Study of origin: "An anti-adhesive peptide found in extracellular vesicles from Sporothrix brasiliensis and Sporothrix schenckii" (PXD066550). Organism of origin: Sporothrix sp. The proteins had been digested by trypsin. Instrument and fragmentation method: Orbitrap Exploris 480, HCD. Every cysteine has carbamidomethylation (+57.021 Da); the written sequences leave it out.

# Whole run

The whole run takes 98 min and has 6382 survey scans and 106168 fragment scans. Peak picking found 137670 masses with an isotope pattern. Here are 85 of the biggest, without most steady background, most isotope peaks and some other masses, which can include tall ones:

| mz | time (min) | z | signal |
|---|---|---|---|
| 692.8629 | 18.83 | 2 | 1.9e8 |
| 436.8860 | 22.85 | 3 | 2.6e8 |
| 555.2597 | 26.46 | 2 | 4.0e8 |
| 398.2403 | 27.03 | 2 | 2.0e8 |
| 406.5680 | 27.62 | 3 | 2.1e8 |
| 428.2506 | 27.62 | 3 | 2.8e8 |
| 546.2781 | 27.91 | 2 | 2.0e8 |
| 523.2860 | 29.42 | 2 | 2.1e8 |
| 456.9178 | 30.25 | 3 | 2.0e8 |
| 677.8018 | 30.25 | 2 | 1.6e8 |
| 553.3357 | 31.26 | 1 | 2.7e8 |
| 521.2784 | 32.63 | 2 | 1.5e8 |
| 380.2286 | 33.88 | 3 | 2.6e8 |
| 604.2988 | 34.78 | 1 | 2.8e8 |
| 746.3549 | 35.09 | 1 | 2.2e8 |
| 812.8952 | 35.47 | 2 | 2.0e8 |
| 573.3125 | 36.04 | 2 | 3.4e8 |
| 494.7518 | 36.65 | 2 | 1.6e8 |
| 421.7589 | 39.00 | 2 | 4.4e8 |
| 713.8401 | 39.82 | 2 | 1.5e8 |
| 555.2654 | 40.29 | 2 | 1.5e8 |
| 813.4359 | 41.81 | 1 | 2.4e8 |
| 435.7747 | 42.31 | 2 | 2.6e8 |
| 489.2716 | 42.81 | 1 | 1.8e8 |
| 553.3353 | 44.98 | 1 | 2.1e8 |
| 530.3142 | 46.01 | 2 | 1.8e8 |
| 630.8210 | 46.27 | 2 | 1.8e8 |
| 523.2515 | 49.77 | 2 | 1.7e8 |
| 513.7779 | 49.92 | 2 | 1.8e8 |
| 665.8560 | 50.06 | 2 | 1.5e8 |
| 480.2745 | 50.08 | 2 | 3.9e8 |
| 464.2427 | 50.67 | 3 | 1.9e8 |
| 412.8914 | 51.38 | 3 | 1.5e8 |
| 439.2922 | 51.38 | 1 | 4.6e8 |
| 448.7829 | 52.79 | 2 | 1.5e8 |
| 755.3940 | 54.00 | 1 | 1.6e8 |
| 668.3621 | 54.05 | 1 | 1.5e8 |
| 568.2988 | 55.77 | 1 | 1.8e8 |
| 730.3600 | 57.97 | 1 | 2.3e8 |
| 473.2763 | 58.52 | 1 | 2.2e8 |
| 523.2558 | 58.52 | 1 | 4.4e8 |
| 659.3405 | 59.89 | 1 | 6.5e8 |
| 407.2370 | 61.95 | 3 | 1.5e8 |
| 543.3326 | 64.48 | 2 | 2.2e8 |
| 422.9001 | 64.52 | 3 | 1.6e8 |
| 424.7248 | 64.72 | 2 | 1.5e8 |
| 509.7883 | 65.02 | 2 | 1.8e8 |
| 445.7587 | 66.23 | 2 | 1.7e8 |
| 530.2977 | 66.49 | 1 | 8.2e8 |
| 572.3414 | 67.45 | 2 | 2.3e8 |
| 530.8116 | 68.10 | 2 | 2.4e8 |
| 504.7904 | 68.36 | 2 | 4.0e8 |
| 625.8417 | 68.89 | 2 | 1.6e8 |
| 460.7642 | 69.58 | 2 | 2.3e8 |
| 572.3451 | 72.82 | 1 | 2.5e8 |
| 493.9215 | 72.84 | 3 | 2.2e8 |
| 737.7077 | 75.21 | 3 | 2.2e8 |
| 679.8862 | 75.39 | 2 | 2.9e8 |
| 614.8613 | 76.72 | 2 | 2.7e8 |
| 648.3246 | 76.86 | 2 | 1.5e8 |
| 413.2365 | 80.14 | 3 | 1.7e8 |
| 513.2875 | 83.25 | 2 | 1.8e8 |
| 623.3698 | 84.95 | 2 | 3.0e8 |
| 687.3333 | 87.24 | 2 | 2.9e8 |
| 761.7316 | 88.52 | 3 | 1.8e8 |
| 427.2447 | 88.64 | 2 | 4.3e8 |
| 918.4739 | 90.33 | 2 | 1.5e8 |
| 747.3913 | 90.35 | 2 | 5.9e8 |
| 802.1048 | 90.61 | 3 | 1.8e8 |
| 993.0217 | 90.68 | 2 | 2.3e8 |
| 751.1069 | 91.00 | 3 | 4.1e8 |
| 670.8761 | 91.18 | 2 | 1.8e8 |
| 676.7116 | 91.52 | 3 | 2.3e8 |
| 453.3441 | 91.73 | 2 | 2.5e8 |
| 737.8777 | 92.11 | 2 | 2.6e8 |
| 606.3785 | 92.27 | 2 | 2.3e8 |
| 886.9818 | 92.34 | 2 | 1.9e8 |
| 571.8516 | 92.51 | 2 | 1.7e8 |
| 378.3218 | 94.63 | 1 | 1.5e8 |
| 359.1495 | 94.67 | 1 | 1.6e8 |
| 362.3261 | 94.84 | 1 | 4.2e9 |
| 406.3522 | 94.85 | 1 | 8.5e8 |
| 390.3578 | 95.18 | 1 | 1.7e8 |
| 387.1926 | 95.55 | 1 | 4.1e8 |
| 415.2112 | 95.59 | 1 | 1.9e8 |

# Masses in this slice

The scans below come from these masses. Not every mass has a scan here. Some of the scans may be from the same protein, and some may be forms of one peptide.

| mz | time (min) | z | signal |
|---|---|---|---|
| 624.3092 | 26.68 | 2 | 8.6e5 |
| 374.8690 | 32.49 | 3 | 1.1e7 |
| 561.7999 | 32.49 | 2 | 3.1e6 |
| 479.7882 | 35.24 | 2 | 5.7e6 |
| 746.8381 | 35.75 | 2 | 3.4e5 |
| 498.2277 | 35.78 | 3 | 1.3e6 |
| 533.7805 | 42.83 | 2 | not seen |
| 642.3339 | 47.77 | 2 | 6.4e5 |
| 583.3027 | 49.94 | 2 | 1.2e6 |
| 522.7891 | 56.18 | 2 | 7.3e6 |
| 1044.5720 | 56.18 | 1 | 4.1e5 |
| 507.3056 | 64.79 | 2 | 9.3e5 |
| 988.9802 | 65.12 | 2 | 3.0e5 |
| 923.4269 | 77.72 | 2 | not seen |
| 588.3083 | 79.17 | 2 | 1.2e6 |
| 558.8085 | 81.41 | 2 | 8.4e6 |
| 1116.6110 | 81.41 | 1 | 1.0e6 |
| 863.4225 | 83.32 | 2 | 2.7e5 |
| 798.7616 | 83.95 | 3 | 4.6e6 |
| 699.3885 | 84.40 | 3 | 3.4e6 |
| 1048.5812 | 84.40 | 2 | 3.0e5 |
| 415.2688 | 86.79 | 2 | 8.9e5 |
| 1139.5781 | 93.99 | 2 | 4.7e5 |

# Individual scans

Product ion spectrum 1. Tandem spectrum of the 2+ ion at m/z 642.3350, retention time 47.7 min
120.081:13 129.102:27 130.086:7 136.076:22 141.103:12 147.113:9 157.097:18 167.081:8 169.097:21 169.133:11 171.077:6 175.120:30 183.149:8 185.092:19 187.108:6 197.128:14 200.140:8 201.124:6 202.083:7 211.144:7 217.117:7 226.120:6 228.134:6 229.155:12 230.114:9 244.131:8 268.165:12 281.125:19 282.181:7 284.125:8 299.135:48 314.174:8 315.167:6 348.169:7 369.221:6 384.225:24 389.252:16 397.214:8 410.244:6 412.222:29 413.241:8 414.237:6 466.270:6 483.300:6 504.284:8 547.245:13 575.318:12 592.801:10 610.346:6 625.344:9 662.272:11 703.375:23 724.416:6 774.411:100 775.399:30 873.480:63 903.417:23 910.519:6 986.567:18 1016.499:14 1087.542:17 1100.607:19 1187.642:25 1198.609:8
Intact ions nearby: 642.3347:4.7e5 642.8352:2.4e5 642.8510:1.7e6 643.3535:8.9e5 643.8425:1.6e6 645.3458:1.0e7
Plausible peptides:
1) VPAIQIDGEGER [high, 99%]
Source protein: Transcription initiation factor TFIID subunit 12 (TAF12, A0ABP0CIA3, Sporothrix eucalyptigena)
Marked peaks: 175.120 -> y1, 547.245 -> y5, 662.272 -> y6, 903.417 -> y8, 1016.499 -> y9, 1087.542 -> y10, 592.801 -> y11 2+, 197.128 -> b2, 268.165 -> b3, 169.133 -> a2

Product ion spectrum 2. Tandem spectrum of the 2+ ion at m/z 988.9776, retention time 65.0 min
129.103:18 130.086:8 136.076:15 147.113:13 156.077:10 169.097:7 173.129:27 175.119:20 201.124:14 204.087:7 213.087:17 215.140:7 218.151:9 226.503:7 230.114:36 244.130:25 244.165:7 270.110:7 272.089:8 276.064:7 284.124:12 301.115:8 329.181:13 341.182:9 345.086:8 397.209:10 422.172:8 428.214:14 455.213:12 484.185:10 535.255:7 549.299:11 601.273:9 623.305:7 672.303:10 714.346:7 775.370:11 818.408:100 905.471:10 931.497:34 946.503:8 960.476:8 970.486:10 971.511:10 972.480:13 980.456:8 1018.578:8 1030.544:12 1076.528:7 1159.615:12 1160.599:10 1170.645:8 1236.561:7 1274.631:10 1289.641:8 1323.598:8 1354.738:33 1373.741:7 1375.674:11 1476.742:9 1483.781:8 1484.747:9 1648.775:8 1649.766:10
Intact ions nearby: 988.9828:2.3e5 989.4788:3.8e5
Plausible peptides:
1) SLQGDTTDEVLPGDMTVAK [high, 99%]
Source protein: Mitochondrial intermediate peptidase (OCT1_1, A0ABP0C1F8, Sporothrix eucalyptigena)
Marked peaks: 147.113 -> y1, 218.151 -> y2, 549.299 -> y5, 818.408 -> y8, 931.497 -> y9, 1030.544 -> y10, 1159.615 -> y11, 1274.631 -> y12, 1375.674 -> y13, 1476.742 -> y14, 1648.775 -> y16, 201.124 -> b2, 329.181 -> b3, 129.103 -> y1-H2O, 130.086 -> y1-NH3, 173.129 -> a2, 980.456 -> precursor-NH3 2+, 270.110 -> int(PGD), 301.115 -> int(QGD), 1649.766 -> y16 13C

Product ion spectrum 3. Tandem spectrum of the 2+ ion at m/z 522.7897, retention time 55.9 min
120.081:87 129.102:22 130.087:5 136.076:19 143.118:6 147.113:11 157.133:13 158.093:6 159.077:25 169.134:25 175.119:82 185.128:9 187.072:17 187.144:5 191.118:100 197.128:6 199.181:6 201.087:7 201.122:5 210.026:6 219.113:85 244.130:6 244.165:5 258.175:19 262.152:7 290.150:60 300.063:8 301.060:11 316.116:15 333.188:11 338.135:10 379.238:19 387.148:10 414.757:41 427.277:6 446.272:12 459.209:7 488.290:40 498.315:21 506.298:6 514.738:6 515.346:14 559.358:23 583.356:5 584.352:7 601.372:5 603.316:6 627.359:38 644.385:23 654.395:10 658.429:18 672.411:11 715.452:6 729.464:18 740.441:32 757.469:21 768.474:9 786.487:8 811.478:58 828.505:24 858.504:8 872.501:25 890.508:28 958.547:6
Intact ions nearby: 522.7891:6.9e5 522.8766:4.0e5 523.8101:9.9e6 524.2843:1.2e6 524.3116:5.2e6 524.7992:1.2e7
Plausible peptides:
1) DAEAVILGTR [high, 99%]
Source protein: Mannose-1-phosphate guanyltransferase (SEUCBS140593_001609, A0ABP0AZM6, Sporothrix eucalyptigena)
Marked peaks: 175.119 -> y1, 333.188 -> y3, 446.272 -> y4, 559.358 -> y5, 658.429 -> y6, 729.464 -> y7, 858.504 -> y8, 187.072 -> b2, 316.116 -> b3, 387.148 -> b4, 158.093 -> y1-NH3, 159.077 -> a2

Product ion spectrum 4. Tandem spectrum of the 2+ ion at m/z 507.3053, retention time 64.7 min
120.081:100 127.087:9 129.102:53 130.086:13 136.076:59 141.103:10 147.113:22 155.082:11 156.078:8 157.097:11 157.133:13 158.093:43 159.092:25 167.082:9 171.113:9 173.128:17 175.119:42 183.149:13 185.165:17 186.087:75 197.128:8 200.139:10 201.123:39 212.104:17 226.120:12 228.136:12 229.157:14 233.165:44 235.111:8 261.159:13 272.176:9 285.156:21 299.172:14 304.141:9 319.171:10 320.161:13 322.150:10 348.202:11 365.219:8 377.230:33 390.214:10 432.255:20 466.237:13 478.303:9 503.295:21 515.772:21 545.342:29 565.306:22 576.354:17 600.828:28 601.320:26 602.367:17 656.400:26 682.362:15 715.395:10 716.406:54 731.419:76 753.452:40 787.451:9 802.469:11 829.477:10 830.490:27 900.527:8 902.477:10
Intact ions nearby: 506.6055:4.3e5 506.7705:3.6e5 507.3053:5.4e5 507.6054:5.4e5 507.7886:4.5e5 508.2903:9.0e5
Plausible peptides: not identified

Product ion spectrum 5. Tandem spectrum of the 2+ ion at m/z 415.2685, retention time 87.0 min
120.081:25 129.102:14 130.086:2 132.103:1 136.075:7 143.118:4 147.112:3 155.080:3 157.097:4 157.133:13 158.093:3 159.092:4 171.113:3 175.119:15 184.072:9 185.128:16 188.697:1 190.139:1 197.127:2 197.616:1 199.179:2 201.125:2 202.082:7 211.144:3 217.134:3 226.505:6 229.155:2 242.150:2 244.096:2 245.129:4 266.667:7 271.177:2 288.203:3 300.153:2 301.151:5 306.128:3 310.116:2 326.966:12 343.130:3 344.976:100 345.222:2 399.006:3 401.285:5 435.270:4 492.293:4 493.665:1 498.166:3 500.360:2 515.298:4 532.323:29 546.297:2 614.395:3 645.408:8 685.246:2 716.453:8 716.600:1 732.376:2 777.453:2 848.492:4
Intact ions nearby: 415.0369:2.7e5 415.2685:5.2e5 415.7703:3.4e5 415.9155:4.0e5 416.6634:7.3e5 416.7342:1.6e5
Plausible peptides:
1) LALPFLR [high, 99%]
Source protein: cysteine--tRNA ligase (CYR1, A0ABP0DLD3, Sporothrix epigloea)
Marked peaks: 175.119 -> y1, 288.203 -> y2, 435.270 -> y3, 532.323 -> y4, 266.667 -> y4 2+, 645.408 -> y5, 185.128 -> b2, 158.093 -> y1-NH3, 271.177 -> y2-NH3, 515.298 -> y4-NH3, 157.133 -> a2, 120.081 -> imm F

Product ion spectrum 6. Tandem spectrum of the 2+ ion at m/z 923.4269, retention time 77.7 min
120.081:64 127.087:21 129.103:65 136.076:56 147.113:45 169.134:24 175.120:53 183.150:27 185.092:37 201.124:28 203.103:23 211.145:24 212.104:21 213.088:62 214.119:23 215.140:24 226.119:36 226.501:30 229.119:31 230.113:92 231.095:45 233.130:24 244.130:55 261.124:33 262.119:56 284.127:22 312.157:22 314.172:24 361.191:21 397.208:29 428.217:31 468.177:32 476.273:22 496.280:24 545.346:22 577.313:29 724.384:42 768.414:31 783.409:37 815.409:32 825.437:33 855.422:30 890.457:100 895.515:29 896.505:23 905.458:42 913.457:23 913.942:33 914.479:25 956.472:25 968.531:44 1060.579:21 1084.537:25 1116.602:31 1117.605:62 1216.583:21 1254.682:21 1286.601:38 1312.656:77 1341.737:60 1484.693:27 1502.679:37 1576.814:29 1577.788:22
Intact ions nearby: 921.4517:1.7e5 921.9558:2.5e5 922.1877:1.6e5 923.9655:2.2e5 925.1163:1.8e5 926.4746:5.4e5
Plausible peptides:
1) ETIDTSDQTMFTDLTK [high, 99%]
Source protein: cysteine--tRNA ligase (CYR1, A0ABP0DLD3, Sporothrix epigloea)
Marked peaks: 147.113 -> y1, 476.273 -> y4, 577.313 -> y5, 724.384 -> y6, 855.422 -> y7, 956.472 -> y8, 1084.537 -> y9, 1286.601 -> y11, 1502.679 -> y13, 231.095 -> b2, 129.103 -> y1-H2O, 213.088 -> b2-H2O, 203.103 -> a2, 120.081 -> imm F

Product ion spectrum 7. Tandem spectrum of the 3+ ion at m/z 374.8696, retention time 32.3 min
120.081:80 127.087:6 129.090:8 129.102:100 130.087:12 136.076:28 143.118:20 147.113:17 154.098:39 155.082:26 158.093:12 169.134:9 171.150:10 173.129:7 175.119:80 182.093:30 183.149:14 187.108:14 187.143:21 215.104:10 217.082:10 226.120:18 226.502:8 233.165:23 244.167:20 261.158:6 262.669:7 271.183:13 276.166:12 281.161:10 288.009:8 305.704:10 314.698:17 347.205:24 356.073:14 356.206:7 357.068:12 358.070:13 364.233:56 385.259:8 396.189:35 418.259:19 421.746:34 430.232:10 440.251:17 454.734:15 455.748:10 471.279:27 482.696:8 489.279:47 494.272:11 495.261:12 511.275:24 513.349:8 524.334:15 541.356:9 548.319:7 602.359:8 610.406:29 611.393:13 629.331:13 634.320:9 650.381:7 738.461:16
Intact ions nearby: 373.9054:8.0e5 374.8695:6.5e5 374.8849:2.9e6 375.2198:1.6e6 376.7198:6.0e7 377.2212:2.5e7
Plausible peptides:
1) TLREEFATR [high, 99%]
Source protein: Golgi apparatus membrane protein tvp18 (TVP18, A0ABP0B742, Sporothrix eucalyptigena)
Marked peaks: 175.119 -> y1, 276.166 -> y2, 347.205 -> y3, 494.272 -> y4, 454.734 -> y7 2+, 511.275 -> y8 2+, 629.331 -> b5, 158.093 -> y1-NH3, 187.143 -> a2, 120.081 -> imm F

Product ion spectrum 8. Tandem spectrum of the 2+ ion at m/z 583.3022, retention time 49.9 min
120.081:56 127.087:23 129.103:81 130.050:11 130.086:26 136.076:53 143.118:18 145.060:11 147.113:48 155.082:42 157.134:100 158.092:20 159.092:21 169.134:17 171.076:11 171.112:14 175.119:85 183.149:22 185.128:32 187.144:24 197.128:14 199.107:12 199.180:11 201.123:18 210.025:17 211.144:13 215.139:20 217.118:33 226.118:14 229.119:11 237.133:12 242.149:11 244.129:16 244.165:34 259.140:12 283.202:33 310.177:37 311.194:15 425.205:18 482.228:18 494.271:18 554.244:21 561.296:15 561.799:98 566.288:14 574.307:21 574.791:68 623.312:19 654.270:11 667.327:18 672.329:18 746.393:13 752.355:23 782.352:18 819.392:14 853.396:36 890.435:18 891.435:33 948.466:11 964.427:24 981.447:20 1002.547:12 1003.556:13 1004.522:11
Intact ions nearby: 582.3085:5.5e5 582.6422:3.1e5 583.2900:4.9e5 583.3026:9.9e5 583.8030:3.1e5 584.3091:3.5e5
Against scan 7, the neutral mass is about 43.00 Da heavier. Shared peaks include that scan's y1 and y4. Moved by the same mass: scan 7's b5 to 672.329.
Plausible peptides:
1) [Carbamyl]-TLREEFATR [medium, 70%]
Source protein: Golgi apparatus membrane protein tvp18 (TVP18, A0ABP0B742, Sporothrix eucalyptigena), if the peptide is right
Marked peaks: 175.119 -> y1, 494.271 -> y4, 623.312 -> y5, 752.355 -> y6, 145.060 -> b1, 672.329 -> b5, 819.392 -> b6, 890.435 -> b7, 158.092 -> y1-NH3, 259.140 -> y2-NH3, 891.435 -> y7-NH3, 1004.522 -> y8-NH3, 574.791 -> precursor-NH3 2+, 120.081 -> imm F

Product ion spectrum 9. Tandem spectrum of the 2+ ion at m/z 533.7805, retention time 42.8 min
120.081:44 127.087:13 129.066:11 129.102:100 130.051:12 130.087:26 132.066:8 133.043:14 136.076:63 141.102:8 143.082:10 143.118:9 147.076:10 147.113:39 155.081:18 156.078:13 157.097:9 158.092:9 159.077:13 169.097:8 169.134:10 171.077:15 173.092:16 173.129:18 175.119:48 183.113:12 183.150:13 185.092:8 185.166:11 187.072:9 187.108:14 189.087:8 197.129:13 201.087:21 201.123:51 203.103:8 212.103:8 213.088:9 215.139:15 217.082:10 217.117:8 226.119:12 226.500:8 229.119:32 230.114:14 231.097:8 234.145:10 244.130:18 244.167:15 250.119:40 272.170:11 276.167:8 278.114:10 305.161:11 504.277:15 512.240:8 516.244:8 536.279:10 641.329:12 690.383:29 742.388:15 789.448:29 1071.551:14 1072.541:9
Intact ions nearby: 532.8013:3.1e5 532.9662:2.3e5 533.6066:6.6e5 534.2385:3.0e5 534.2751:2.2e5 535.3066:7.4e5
Plausible peptides:
1) NYVSTDVIR [low, 40%]
Source protein: cysteine--tRNA ligase (CYR1, A0ABP0DLD3, Sporothrix epigloea), if the peptide is right
Marked peaks: 175.119 -> y1, 690.383 -> y6, 789.448 -> y7, 278.114 -> b2, 158.092 -> y1-NH3, 250.119 -> a2, 136.076 -> imm Y

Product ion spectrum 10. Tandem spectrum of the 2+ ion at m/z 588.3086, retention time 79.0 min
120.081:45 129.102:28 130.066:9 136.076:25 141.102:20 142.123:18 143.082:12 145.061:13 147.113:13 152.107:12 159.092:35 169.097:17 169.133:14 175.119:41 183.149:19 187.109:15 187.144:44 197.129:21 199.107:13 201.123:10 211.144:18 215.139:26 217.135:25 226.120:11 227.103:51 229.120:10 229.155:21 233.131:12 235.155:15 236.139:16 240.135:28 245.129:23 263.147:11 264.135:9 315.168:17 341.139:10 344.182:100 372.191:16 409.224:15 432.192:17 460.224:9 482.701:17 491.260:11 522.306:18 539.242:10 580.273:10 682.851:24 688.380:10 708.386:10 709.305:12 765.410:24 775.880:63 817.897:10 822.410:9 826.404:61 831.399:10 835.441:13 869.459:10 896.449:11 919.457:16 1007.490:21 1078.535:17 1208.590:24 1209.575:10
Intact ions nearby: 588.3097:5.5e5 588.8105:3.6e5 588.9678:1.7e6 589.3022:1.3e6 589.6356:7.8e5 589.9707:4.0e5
Plausible peptides: no peptide assigned

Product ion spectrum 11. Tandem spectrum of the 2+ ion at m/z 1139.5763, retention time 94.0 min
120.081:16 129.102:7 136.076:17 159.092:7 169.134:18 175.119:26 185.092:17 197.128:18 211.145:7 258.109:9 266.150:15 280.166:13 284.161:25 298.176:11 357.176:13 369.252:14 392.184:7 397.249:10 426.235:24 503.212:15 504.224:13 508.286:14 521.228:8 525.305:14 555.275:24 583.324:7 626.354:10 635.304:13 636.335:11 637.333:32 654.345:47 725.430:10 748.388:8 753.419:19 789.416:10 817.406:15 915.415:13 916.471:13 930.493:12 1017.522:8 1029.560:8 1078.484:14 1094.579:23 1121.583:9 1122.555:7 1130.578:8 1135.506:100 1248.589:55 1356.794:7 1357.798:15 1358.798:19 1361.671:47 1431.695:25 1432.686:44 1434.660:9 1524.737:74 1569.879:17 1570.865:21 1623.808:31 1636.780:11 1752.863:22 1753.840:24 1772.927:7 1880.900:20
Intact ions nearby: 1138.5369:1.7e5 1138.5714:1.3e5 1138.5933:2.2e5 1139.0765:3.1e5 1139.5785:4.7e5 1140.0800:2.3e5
Plausible peptides:
1) VPSIQEVYLIGYYDESVFR with an M+1 precursor [high, 99%]
Source protein: Mannose-1-phosphate guanyltransferase (SEUCBS140593_001609, A0ABP0AZM6, Sporothrix eucalyptigena)
Marked peaks: 175.119 -> y1, 508.286 -> y4, 637.333 -> y5, 915.415 -> y7, 1078.484 -> y8, 1135.506 -> y9, 1248.589 -> y10, 1361.671 -> y11, 1524.737 -> y12, 1623.808 -> y13, 1752.863 -> y14, 1880.900 -> y15, 197.128 -> b2, 284.161 -> b3, 397.249 -> b4, 525.305 -> b5, 654.345 -> b6, 753.419 -> b7, 916.471 -> b8, 1029.560 -> b9, 266.150 -> b3-H2O, 636.335 -> b6-H2O, 169.134 -> a2, 369.252 -> a4, 626.354 -> a6, 185.092 -> int(PS), 258.109 -> int(QE), 280.166 -> int(PSI-H2O), 298.176 -> int(PSI), 357.176 -> int(QEV), 392.184 -> int(EVY), 426.235 -> int(PSIQ), 555.275 -> int(PSIQE), 120.081 -> imm F, 136.076 -> imm Y

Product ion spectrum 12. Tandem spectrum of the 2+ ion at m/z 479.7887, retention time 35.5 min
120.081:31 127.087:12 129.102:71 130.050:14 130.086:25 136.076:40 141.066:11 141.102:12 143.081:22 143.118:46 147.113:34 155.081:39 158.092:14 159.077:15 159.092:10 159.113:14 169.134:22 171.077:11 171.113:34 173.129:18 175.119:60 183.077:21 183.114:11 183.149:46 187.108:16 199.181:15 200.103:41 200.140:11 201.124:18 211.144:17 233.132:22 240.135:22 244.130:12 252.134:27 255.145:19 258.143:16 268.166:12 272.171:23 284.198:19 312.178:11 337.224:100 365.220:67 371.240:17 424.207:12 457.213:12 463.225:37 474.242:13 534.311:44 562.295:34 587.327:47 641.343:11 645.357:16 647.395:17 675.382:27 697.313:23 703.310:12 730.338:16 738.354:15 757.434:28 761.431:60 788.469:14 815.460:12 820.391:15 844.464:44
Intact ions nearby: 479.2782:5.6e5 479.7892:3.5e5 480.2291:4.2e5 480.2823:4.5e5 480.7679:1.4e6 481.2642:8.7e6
Plausible peptides:
1) AVILVGGSSR [medium, 80%]
Source protein: Mannose-1-phosphate guanyltransferase (SEUCBS140593_001609, A0ABP0AZM6, Sporothrix eucalyptigena), if the peptide is right
Marked peaks: 175.119 -> y1, 463.225 -> y5, 562.295 -> y6, 675.382 -> y7, 788.469 -> y8, 171.113 -> b2, 284.198 -> b3, 158.092 -> y1-NH3, 143.118 -> a2

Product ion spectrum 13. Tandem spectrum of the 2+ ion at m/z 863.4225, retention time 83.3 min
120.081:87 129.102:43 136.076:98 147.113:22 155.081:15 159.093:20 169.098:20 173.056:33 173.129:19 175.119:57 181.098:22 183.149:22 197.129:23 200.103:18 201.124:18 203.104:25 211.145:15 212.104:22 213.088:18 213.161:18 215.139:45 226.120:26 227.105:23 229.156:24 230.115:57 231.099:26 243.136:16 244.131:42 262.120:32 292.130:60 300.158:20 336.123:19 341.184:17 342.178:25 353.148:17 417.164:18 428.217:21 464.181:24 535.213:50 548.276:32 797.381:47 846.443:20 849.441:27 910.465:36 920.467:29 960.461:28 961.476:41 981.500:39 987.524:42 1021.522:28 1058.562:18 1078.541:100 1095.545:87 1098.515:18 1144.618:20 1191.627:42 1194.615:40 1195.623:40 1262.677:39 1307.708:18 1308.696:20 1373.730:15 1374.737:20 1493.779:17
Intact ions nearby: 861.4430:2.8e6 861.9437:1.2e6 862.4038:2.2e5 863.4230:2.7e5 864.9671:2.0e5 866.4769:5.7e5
Plausible peptides:
1) [Carbamyl]-EYQALGTAGGLYHFR [fairly high, 90%]
Source protein: Mannose-1-phosphate guanyltransferase (SEUCBS140593_001609, A0ABP0AZM6, Sporothrix eucalyptigena)
Marked peaks: 175.119 -> y1, 849.441 -> y7, 920.467 -> y8, 1021.522 -> y9, 1078.541 -> y10, 1191.627 -> y11, 1262.677 -> y12, 173.056 -> b1, 336.123 -> b2, 464.181 -> b3, 535.213 -> b4, 212.104 -> int(GTA-H2O), 230.115 -> int(GTA), 120.081 -> imm F, 136.076 -> imm Y

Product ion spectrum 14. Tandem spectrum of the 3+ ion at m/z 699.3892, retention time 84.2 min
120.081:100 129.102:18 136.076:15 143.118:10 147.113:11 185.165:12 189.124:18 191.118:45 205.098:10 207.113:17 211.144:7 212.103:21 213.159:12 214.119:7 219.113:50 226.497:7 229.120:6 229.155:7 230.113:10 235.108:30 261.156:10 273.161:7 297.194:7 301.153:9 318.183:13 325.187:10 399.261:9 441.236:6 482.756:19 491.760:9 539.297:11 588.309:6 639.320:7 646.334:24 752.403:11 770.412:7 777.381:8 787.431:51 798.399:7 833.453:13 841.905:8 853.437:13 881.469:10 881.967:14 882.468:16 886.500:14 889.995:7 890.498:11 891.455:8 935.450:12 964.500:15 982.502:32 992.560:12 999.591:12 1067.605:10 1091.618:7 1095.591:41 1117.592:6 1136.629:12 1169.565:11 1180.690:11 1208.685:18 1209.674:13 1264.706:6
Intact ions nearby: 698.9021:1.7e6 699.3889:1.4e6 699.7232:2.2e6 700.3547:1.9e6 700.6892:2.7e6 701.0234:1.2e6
Plausible peptides:
1) FAVNSTIVQHLVPTSQLNK [high, 99%]
Source protein: Dynein light chain (SEUCBS140593_006490, A0ABP0C5T8, Sporothrix eucalyptigena)
Marked peaks: 147.113 -> y1, 261.156 -> y2, 787.431 -> y7, 886.500 -> y8, 999.591 -> y9, 1136.629 -> y10, 1264.706 -> y11, 889.995 -> y16 2+, 219.113 -> b2, 318.183 -> b3, 129.102 -> y1-H2O, 770.412 -> y7-NH3, 881.469 -> y16-NH3 2+, 853.437 -> b16-NH3 2+, 191.118 -> a2, 301.153 -> int(VNS), 120.081 -> imm F, 881.967 -> y16-NH3 2+ 13C, 882.468 -> y16-NH3 2+ 13C2, 890.498 -> y16 2+ 13C

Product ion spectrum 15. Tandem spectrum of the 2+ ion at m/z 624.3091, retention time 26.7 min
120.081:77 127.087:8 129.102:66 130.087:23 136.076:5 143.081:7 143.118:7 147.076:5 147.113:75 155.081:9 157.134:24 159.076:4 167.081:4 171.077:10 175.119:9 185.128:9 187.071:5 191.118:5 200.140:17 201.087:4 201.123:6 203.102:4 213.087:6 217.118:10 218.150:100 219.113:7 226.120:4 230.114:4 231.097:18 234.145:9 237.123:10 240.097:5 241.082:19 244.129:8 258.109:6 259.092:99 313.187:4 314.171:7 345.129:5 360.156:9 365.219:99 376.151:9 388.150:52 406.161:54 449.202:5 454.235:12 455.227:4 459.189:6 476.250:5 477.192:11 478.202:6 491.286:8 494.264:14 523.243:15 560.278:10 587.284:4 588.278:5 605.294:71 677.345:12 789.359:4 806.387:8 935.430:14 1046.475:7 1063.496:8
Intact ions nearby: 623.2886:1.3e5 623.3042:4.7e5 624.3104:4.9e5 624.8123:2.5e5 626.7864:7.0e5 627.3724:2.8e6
Plausible peptides:
1) ALQEEGEGSLSK [high, 99%]
Source protein: cysteine--tRNA ligase (CYR1, A0ABP0DLD3, Sporothrix epigloea)
Marked peaks: 147.113 -> y1, 234.145 -> y2, 491.286 -> y5, 677.345 -> y7, 806.387 -> y8, 935.430 -> y9, 1063.496 -> y10, 185.128 -> b2, 313.187 -> b3, 129.102 -> y1-H2O, 130.087 -> y1-NH3, 217.118 -> y2-NH3, 789.359 -> y8-NH3, 523.243 -> y10-H2O 2+, 157.134 -> a2

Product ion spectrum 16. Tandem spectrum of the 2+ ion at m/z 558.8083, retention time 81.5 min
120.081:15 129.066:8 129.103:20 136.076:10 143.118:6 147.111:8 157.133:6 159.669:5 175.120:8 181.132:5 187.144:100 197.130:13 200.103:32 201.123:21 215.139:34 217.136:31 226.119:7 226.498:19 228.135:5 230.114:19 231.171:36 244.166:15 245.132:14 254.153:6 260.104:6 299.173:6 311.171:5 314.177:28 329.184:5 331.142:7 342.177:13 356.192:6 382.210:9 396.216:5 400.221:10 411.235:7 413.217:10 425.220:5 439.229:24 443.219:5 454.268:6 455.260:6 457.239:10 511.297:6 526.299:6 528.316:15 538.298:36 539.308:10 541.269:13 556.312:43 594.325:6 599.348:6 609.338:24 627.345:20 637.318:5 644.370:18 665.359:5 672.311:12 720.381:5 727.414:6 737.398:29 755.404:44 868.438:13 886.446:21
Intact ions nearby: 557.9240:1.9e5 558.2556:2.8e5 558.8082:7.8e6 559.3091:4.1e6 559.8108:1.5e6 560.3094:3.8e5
Plausible peptides:
1) TLGGAGVAQMIV [high, 99%]
Source protein: Golgi apparatus membrane protein tvp18 (TVP18, A0ABP0B742, Sporothrix eucalyptigena)
Marked peaks: 231.171 -> y2, 215.139 -> b2, 329.184 -> b4, 400.221 -> b5, 457.239 -> b6, 556.312 -> b7, 627.345 -> b8, 755.404 -> b9, 886.446 -> b10, 197.130 -> b2-H2O, 254.153 -> b3-H2O, 311.171 -> b4-H2O, 382.210 -> b5-H2O, 439.229 -> b6-H2O, 538.298 -> b7-H2O, 609.338 -> b8-H2O, 737.398 -> b9-H2O, 868.438 -> b10-H2O, 187.144 -> a2, 244.166 -> a3, 528.316 -> a7, 599.348 -> a8, 727.414 -> a9, 129.066 -> int(GA), 200.103 -> int(AQ), 217.136 -> int(MI-CO), 228.135 -> int(LGG), 245.132 -> int(MI), 260.104 -> int(QM), 299.173 -> int(VAQ), 331.142 -> int(AQM), 356.192 -> int(GVAQ)

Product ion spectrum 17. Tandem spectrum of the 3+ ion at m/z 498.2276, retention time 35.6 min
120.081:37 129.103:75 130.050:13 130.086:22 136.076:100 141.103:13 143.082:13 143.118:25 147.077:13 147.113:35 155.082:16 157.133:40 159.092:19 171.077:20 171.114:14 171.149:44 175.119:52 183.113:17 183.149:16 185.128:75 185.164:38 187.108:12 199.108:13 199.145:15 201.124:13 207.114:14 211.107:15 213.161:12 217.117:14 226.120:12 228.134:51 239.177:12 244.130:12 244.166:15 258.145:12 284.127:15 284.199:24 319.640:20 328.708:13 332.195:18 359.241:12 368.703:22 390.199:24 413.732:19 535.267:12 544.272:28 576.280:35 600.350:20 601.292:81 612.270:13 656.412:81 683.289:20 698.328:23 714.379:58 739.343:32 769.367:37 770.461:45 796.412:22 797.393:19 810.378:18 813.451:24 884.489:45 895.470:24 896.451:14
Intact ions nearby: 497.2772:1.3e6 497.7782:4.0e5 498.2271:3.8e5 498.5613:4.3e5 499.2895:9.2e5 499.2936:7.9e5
Plausible peptides:
1) GMHSAQAAYWNEK [fairly high, 90%]
Source protein: Dynein light chain (SEUCBS140593_006490, A0ABP0C5T8, Sporothrix eucalyptigena)
Marked peaks: 147.113 -> y1, 390.199 -> y3, 576.280 -> y4, 739.343 -> y5, 810.378 -> y6, 683.289 -> b7, 129.103 -> y1-H2O, 130.086 -> y1-NH3, 258.145 -> y2-H2O, 136.076 -> imm Y, 159.092 -> imm W

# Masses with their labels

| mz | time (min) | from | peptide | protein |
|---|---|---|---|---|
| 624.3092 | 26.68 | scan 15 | ALQEEGEGSLSK | CYR1 |
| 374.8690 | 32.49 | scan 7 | TLREEFATR | TVP18 |
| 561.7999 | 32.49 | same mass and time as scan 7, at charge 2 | TLREEFATR | TVP18 |
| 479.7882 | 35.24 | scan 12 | AVILVGGSSR (uncertain) | Mannose-1-phosphate guanyltransferase (A0ABP0AZM6), if the peptide is right |
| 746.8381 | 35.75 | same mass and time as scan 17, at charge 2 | GMHSAQAAYWNEK | Dynein light chain (A0ABP0C5T8) |
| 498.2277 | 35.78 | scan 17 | GMHSAQAAYWNEK | Dynein light chain (A0ABP0C5T8) |
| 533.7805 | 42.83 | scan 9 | NYVSTDVIR (only a guess) | CYR1, if the peptide is right |
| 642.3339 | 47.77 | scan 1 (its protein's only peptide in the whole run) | VPAIQIDGEGER | TAF12 (rests on one peptide) |
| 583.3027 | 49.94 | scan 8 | [Carbamyl]-TLREEFATR (uncertain) | TVP18, if the peptide is right |
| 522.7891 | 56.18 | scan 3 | DAEAVILGTR | Mannose-1-phosphate guanyltransferase (A0ABP0AZM6) |
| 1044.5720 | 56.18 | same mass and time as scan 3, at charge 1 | DAEAVILGTR | Mannose-1-phosphate guanyltransferase (A0ABP0AZM6) |
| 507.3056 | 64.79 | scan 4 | not assigned | - |
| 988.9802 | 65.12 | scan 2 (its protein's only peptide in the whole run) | SLQGDTTDEVLPGDMTVAK | Mitochondrial intermediate peptidase (A0ABP0C1F8) (rests on one peptide) |
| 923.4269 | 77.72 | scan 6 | ETIDTSDQTMFTDLTK | CYR1 |
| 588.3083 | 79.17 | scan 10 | not assigned | - |
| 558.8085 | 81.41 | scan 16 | TLGGAGVAQMIV | TVP18 |
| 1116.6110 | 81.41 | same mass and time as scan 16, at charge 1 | TLGGAGVAQMIV | TVP18 |
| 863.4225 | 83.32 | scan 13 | [Carbamyl]-EYQALGTAGGLYHFR | Mannose-1-phosphate guanyltransferase (A0ABP0AZM6) |
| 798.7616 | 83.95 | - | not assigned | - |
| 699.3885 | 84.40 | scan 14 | FAVNSTIVQHLVPTSQLNK | Dynein light chain (A0ABP0C5T8) |
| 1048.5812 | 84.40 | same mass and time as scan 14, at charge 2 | FAVNSTIVQHLVPTSQLNK | Dynein light chain (A0ABP0C5T8) |
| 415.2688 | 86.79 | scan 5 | LALPFLR | CYR1 |
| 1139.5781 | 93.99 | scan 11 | VPSIQEVYLIGYYDESVFR with an M+1 precursor | Mannose-1-phosphate guanyltransferase (A0ABP0AZM6) |

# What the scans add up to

- Scans 3, 11 and 13: 3 peptides of Mannose-1-phosphate guanyltransferase (SEUCBS140593_001609, A0ABP0AZM6, Sporothrix eucalyptigena). These scans cover residues 64-82, 102-116 and 151-160 of its 445 residues. Scan 12 may belong here too.
- Scans 5, 6 and 15: 3 peptides of cysteine--tRNA ligase (CYR1, A0ABP0DLD3, Sporothrix epigloea). These scans cover residues 211-226, 303-314 and 664-670 of its 830 residues. Scan 9 may belong here too.
- Scans 7 and 16: 2 peptides of Golgi apparatus membrane protein tvp18 (TVP18, A0ABP0B742, Sporothrix eucalyptigena). These scans cover residues 2-10 and 138-149 of its 149 residues. Scan 8 may belong here too.
- Scans 14 and 17: 2 peptides of Dynein light chain (SEUCBS140593_006490, A0ABP0C5T8, Sporothrix eucalyptigena). These scans cover residues 69-87 and 124-136 of its 170 residues.